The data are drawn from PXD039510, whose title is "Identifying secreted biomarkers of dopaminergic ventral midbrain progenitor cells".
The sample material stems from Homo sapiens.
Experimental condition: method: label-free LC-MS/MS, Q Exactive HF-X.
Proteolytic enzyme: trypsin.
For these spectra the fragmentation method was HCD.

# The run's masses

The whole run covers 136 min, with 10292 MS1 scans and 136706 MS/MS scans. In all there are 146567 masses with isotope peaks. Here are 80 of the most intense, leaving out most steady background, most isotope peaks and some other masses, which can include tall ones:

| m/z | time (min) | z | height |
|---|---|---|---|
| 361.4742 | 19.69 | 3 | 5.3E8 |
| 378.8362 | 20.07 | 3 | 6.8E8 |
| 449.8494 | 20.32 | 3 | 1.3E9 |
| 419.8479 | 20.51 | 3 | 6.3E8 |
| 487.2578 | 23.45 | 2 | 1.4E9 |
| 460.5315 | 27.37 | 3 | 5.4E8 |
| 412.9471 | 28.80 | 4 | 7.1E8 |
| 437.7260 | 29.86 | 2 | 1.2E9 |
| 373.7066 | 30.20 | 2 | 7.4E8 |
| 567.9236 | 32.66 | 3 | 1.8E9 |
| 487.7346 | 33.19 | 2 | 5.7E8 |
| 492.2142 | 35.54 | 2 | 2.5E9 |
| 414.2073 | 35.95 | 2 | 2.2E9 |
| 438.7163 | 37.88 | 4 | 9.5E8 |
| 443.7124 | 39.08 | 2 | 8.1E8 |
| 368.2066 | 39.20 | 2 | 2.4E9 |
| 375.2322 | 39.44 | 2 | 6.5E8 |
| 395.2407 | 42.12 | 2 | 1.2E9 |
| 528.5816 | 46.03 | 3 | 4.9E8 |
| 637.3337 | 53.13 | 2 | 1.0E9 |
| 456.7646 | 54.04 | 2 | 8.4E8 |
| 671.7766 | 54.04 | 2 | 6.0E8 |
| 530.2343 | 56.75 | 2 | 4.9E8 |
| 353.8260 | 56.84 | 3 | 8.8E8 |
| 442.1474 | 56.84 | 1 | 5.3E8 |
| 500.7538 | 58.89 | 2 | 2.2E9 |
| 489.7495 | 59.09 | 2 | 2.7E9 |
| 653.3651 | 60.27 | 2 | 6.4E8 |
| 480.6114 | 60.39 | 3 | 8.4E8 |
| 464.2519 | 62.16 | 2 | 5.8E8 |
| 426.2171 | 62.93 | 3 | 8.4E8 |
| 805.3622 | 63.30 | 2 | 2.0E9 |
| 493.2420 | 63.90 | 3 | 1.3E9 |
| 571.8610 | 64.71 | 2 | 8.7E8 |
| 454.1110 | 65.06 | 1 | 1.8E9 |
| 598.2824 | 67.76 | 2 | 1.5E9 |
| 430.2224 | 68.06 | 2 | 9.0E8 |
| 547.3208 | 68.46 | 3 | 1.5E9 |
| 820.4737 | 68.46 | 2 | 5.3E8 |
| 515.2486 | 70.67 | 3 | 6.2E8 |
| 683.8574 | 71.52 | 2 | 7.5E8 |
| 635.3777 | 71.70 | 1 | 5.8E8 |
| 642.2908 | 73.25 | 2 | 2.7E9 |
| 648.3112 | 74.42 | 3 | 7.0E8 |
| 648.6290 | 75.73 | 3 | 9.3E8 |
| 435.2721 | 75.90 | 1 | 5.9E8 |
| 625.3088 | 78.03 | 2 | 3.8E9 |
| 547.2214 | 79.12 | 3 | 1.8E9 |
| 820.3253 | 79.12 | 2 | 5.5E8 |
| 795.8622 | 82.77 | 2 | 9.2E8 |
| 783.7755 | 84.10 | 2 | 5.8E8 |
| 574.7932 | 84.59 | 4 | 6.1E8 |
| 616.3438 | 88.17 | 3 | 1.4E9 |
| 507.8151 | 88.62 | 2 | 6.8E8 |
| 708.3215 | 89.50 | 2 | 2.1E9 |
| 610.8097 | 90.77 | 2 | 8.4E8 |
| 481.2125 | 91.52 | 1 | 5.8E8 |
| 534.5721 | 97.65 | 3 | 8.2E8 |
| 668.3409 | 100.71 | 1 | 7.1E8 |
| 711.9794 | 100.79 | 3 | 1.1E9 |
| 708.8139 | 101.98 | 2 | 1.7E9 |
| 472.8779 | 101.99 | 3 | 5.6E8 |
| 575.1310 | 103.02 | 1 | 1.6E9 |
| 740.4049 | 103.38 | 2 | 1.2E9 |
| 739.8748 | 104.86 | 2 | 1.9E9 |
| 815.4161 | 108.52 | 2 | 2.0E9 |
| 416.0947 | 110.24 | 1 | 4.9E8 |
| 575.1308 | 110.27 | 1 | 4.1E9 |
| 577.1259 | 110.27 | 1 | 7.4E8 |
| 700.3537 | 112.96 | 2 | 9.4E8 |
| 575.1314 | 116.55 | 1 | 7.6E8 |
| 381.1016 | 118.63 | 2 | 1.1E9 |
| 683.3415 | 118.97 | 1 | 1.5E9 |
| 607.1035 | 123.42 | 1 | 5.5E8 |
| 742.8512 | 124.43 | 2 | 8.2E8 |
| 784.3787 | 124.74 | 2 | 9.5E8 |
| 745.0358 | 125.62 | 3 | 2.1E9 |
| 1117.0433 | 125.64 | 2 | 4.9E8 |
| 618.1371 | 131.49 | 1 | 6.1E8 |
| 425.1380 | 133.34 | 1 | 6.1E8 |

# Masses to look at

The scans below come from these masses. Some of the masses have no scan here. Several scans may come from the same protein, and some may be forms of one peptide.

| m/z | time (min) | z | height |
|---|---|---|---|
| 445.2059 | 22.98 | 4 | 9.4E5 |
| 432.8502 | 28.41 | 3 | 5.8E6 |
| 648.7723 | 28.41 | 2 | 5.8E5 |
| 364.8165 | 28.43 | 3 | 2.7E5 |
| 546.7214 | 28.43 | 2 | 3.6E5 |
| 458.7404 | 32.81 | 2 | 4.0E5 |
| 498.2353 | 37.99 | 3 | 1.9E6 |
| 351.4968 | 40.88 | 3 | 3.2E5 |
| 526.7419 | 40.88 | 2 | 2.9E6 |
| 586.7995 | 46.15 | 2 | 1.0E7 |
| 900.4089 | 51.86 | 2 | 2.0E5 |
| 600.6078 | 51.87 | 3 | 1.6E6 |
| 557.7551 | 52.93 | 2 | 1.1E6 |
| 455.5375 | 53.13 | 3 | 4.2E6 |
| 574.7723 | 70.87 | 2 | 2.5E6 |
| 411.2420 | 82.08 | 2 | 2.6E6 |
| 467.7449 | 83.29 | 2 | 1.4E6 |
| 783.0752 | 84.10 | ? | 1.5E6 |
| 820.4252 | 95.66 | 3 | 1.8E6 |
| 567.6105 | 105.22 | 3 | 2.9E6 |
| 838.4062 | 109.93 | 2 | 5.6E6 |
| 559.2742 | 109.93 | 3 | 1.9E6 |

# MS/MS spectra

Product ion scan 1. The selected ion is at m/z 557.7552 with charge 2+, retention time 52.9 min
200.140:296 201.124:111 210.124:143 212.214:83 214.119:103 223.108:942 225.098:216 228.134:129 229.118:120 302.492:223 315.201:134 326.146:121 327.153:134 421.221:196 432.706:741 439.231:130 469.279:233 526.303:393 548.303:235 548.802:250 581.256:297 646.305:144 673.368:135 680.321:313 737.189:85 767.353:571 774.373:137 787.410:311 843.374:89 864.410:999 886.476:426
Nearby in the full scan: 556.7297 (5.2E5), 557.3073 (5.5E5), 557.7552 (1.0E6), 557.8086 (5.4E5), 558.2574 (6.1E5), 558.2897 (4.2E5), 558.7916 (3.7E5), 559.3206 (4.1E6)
Peak labels:
* 581.256 = y4
* 680.321 = y5
* 767.353 = y6
* 864.410 = y7
* 432.706 = y7^2+
* 223.108 = a2
Peptide: SYPSVC[Cysteinyl]ALR 0.85

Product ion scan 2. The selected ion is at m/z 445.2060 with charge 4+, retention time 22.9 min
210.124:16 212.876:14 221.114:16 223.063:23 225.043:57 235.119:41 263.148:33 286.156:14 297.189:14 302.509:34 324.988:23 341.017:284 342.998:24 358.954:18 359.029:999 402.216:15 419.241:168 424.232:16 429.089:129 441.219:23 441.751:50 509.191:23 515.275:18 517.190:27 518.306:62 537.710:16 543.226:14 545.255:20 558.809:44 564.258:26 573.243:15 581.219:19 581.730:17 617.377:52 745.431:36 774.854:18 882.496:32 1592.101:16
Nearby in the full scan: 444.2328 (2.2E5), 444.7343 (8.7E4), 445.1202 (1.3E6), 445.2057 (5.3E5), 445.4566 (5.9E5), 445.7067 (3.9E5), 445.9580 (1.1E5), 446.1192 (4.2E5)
Peak labels:
* 419.241 = y3
* 210.124 = y3^2+
* 518.306 = y4
* 617.377 = y5
* 745.431 = y6
* 882.496 = y7
* 441.751 = y7^2+
* 558.809 = y9^2+
* 545.255 = y13^3+
* 564.258 = y14^3+
* 517.190 = b9^2+
* 581.219 = b10^2+
* 402.216 = y3-17
Peptide: SGSC[Cysteinyl]AHPHHQVVPFR 0.80

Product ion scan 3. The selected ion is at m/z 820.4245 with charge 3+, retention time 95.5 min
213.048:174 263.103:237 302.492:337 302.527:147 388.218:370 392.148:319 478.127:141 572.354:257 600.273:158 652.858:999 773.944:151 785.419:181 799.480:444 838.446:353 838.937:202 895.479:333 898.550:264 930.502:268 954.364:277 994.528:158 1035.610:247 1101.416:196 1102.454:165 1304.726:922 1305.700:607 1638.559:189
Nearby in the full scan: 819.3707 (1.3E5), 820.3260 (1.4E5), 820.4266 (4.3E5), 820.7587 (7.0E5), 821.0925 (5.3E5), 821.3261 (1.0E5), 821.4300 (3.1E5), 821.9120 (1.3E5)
Peak labels:
* 572.354 = y5
* 799.480 = y7
* 898.550 = y8
* 1035.610 = y9
* 1304.726 = y12
* 652.858 = y12^2+
* 838.446 = y15^2+
* 930.502 = y17^2+
* 994.528 = y18^2+
* 600.273 = b6
Peptide: SPEGTQALEELPGDHVNIAVQVR 0.90

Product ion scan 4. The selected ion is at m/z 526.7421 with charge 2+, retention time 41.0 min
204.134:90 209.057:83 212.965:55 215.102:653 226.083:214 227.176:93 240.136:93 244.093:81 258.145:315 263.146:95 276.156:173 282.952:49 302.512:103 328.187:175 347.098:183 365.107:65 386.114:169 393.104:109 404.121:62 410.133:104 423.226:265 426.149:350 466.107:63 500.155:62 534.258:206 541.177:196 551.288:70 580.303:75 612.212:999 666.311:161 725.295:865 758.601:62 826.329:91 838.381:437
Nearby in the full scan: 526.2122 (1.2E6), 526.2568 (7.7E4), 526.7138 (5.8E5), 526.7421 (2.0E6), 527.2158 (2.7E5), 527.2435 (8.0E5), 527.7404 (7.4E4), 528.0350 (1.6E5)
Peak labels:
* 204.134 = y2
* 426.149 = y3
* 541.177 = y4
* 612.212 = y5
* 725.295 = y6
* 838.381 = y7
* 215.102 = b2
* 328.187 = b3
* 227.176 = internal-II
* 466.107 = internal-ADC[Cysteinyl]G
Peptide: DVIIADC[Cysteinyl]GK 0.90

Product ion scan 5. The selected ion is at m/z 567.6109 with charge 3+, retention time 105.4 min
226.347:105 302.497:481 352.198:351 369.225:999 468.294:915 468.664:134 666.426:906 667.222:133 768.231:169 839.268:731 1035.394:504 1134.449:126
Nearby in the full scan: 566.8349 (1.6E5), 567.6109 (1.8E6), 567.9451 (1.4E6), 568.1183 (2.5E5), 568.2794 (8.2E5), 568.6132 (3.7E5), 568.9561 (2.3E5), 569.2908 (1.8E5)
Peak labels:
* 369.225 = y3
* 468.294 = y4
* 666.426 = y6
* 768.231 = b6
* 839.268 = b7
* 1035.394 = b9
* 1134.449 = b10
* 352.198 = y3-17
* 667.222 = internal-PC[Cysteinyl]EFA
Peptide: DGPC[Cysteinyl]EFAPVVVVPPR 0.35

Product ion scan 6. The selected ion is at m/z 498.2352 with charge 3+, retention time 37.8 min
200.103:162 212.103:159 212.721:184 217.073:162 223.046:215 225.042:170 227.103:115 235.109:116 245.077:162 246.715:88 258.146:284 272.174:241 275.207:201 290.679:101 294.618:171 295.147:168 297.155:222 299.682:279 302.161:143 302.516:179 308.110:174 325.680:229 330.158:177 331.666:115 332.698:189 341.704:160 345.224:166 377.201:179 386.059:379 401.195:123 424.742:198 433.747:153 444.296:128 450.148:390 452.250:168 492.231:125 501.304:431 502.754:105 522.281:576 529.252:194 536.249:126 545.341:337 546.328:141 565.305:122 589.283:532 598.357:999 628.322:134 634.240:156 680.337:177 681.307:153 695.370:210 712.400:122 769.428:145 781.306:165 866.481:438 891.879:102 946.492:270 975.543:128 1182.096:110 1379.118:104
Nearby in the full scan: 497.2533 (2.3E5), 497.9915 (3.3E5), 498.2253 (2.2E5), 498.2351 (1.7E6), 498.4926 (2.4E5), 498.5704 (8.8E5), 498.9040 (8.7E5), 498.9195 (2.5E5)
Peak labels:
* 275.207 = y2
* 501.304 = y4
* 598.357 = y5
* 299.682 = y5^2+
* 712.400 = y6
* 522.281 = y9^2+
* 450.148 = b3
* 634.240 = b5
* 781.306 = b6
* 290.679 = y5-18^2+
* 695.370 = y6-17
* 308.110 = a2
* 492.231 = prec-18^3+
* 452.250 = internal-PPEK
Peptide: C[Cysteinyl]LNPSFNPPEKK 0.85

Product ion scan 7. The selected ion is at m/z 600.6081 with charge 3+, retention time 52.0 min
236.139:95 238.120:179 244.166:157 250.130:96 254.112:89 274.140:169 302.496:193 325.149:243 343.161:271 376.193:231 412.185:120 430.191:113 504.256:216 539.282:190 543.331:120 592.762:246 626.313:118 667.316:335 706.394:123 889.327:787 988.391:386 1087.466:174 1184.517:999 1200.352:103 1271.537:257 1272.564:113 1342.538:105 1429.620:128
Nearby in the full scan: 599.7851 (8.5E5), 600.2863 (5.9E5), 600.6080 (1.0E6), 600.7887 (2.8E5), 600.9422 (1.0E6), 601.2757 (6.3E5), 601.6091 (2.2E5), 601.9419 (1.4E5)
Peak labels:
* 376.193 = y3
* 504.256 = y4
* 667.316 = y5
* 889.327 = y6
* 988.391 = y7
* 1087.466 = y8
* 1184.517 = y9
* 592.762 = y9^2+
* 1429.620 = y12
* 274.140 = b3
* 343.161 = internal-SPSA
* 539.282 = internal-PSASPV
Peptide: SVSPSASPVVC[Cysteinyl]YQSNR 0.90

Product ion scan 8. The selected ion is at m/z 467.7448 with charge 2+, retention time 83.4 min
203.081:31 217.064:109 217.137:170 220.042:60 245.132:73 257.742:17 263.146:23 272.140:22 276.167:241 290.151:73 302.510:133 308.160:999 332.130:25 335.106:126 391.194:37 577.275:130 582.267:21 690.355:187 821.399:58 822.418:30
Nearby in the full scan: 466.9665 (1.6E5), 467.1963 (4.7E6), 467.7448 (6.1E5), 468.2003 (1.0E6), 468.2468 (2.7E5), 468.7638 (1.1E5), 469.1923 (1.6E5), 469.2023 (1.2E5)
Peak labels:
* 276.167 = y2
* 391.194 = y3
* 577.275 = y4
* 690.355 = y5
* 821.399 = y6
* 245.132 = b2
* 217.137 = a2
Peptide: LMIWDTR 0.99

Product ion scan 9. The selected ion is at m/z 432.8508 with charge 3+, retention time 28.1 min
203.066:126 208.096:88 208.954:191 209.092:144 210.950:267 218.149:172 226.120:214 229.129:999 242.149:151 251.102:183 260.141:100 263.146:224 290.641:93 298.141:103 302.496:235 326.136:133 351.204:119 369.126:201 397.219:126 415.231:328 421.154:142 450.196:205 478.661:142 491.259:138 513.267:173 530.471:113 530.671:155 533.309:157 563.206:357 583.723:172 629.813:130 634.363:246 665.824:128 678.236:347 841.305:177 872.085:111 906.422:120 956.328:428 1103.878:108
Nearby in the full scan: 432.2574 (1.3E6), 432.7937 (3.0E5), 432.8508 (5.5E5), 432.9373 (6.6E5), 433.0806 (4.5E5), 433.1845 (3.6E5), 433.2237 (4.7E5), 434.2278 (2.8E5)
Peak labels:
* 369.126 = y2
* 563.206 = y4
* 678.236 = y5
* 841.305 = y6
* 421.154 = y6^2+
* 956.328 = y7
* 478.661 = y7^2+
* 242.149 = b2
* 583.723 = y9-17^2+
Peptide: IQVDYDGHC[Cysteinyl]K 0.90

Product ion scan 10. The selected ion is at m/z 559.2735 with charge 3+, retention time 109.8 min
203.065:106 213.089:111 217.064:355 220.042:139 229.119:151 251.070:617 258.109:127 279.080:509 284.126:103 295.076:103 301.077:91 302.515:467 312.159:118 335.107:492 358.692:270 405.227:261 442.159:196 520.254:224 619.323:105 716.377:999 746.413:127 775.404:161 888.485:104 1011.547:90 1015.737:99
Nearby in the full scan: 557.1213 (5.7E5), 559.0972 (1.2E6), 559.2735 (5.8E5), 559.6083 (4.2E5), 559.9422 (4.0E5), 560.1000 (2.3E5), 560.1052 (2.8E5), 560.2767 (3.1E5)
Peak labels:
* 405.227 = y3
* 520.254 = y4
* 619.323 = y5
* 716.377 = y6
* 358.692 = y6^2+
* 258.109 = b3
Peptide: GAEEMETVIPVDVMR 0.90

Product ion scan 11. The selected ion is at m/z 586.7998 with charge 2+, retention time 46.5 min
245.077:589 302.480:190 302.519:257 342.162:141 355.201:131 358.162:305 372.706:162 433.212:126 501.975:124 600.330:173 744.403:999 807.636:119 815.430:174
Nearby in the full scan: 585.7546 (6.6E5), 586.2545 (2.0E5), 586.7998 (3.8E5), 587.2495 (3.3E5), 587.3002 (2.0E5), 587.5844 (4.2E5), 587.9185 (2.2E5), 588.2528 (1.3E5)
Peak labels:
* 744.403 = y8
* 372.706 = y8^2+
* 815.430 = y9
* 245.077 = b2
* 358.162 = b3
Peptide: DELAPAGTGVSR 0.90

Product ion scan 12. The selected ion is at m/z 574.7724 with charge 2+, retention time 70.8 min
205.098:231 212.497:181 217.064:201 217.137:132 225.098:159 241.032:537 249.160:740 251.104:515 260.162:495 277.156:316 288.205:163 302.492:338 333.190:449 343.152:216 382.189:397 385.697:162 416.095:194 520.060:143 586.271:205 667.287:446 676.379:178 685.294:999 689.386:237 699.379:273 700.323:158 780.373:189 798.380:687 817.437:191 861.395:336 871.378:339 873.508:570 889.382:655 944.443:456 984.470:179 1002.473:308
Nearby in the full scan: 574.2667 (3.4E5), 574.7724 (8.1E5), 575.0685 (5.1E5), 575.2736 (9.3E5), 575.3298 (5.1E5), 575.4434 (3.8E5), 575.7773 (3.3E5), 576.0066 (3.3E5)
Peak labels:
* 260.162 = y2
* 700.323 = y6
* 944.443 = y8
* 205.098 = b2
* 586.271 = b5
* 889.382 = b8
* 1002.473 = b9
* 871.378 = b8-18
* 984.470 = b9-18
* 382.189 = internal-PFH
* 685.294 = internal-PFHSSE
Peptide: GFPFHSSEIQ 0.99

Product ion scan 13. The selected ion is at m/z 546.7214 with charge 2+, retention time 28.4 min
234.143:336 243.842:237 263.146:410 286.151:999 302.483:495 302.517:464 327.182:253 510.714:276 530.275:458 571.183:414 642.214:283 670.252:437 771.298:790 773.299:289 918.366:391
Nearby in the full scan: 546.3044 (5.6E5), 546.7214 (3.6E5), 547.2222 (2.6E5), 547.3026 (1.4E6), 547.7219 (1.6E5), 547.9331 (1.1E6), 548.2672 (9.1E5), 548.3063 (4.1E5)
Peak labels:
* 234.143 = y2
* 571.183 = y4
* 670.252 = y5
* 771.298 = y6
* 918.366 = y7
Peptide: SSFTVDC[Cysteinyl]SK 0.85

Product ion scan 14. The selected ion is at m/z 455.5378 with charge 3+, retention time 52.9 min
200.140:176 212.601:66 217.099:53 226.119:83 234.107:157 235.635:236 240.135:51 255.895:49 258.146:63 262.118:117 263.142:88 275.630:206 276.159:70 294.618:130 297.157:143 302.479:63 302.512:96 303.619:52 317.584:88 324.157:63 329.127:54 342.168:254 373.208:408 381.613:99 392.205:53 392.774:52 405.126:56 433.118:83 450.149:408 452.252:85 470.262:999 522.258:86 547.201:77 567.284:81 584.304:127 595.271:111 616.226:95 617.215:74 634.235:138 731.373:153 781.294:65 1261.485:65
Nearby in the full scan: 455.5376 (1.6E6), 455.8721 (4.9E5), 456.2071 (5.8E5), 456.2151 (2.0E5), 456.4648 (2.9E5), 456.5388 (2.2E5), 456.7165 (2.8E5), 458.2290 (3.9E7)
Against scan 6, the neutral mass is about 128.09 Da lighter. The peaks in common include scan 6's b3, b5 and b6. Moved by the same mass, divided by the ion's charge: that scan's y4 to 373.208 (y3 here), y5 to 470.262 (y4 here), y5^2+ to 235.635 (y4^2+ here), y6 to 584.304 (y5 here).
Peak labels:
* 276.159 = y2
* 373.208 = y3
* 470.262 = y4
* 235.635 = y4^2+
* 584.304 = y5
* 731.373 = y6
* 450.149 = b3
* 547.201 = b4
* 634.235 = b5
* 781.294 = b6
* 258.146 = y2-18
* 452.252 = y4-18
* 567.284 = y5-17
* 433.118 = b3-17
* 616.226 = b5-18
* 617.215 = b5-17
* 262.118 = internal-FN
* 324.157 = internal-PPE
Peptide: C[Cysteinyl]LNPSFNPPEK 0.75

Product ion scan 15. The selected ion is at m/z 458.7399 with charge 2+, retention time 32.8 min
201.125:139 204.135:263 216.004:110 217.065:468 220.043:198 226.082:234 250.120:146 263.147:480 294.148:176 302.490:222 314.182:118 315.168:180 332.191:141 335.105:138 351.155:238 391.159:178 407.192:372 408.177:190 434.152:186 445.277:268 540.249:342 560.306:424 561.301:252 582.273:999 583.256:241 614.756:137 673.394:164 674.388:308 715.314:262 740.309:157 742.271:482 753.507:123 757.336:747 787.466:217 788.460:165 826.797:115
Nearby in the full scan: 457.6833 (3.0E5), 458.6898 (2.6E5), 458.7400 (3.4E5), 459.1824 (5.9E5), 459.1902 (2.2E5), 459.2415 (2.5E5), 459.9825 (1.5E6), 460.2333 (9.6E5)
Peak labels:
* 204.135 = y2
* 332.191 = y3
* 445.277 = y4
* 560.306 = y5
* 673.394 = y6
* 314.182 = y3-18
* 315.168 = y3-17
* 226.082 = b2-18
Peptide: ENIDIQGK 0.99

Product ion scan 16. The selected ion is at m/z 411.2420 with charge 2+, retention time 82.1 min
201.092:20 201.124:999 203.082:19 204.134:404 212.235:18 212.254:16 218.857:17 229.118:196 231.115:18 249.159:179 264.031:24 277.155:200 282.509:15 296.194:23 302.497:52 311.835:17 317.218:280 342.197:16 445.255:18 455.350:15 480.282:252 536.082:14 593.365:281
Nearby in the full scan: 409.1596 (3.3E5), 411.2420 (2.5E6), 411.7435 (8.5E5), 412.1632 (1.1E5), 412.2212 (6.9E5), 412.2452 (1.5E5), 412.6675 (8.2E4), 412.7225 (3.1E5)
Peak labels:
* 204.134 = y2
* 317.218 = y3
* 480.282 = y4
* 593.365 = y5
* 229.118 = b2
* 201.124 = a2
* 249.159 = internal-LY-28
* 277.155 = internal-LY
Peptide: DLLYIGK 0.98

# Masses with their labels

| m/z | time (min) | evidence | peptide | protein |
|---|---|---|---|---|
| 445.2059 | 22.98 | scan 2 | SGSC[Cysteinyl]AHPHHQVVPFR (uncertain) | APLP1, if the peptide is right |
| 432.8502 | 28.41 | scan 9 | IQVDYDGHC[Cysteinyl]K | FSTL1 |
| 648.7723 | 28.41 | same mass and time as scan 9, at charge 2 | IQVDYDGHC[Cysteinyl]K | FSTL1 |
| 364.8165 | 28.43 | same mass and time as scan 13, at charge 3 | SSFTVDC[Cysteinyl]SK | FLNA |
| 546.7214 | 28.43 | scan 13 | SSFTVDC[Cysteinyl]SK | FLNA |
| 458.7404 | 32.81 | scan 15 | ENIDIQGK | COL22A1 |
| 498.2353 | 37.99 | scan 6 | C[Cysteinyl]LNPSFNPPEKK | FSTL1 |
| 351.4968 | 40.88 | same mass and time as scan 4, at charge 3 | DVIIADC[Cysteinyl]GK | PPIB |
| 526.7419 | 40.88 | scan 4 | DVIIADC[Cysteinyl]GK | PPIB |
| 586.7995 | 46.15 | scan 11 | DELAPAGTGVSR | APLP1 |
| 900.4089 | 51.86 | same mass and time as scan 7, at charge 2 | SVSPSASPVVC[Cysteinyl]YQSNR | FSTL1 |
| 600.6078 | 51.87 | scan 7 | SVSPSASPVVC[Cysteinyl]YQSNR | FSTL1 |
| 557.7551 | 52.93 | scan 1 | SYPSVC[Cysteinyl]ALR | IGFBPL1 |
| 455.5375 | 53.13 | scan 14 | C[Cysteinyl]LNPSFNPPEK (uncertain) | FSTL1, if the peptide is right |
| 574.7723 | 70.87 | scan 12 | GFPFHSSEIQ | APLP1 |
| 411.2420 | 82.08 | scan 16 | DLLYIGK | CFB |
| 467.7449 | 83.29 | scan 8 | LMIWDTR | RBBP4 (or a close relative) |
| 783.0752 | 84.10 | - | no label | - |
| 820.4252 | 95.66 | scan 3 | SPEGTQALEELPGDHVNIAVQVR | IGFBPL1 |
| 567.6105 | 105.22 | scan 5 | DGPC[Cysteinyl]EFAPVVVVPPR (only a guess) | IGFBPL1, if the peptide is right |
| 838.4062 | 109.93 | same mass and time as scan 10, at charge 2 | GAEEMETVIPVDVMR | PARK7 |
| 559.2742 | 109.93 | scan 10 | GAEEMETVIPVDVMR | PARK7 |

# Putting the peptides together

- Scans 1 and 3: 2 peptides of Insulin-like growth factor-binding protein-like 1 (IGFBPL1, Q8WX77). These scans cover residues 121-129 and 194-216 of its 278 residues. Scan 5 may belong here too.
- Scans 6, 7 and 9: 3 peptides of Follistatin-related protein 1 (FSTL1, Q12841). These scans cover residues 90-99, 103-118 and 221-232 of its 308 residues. Scan 14 may belong here too.
- Scans 11 and 12: 2 peptides of Amyloid beta precursor like protein 1 (APLP1, P51693). These scans cover residues 557-566 and 568-579 of its 650 residues. Scan 2 may belong here too.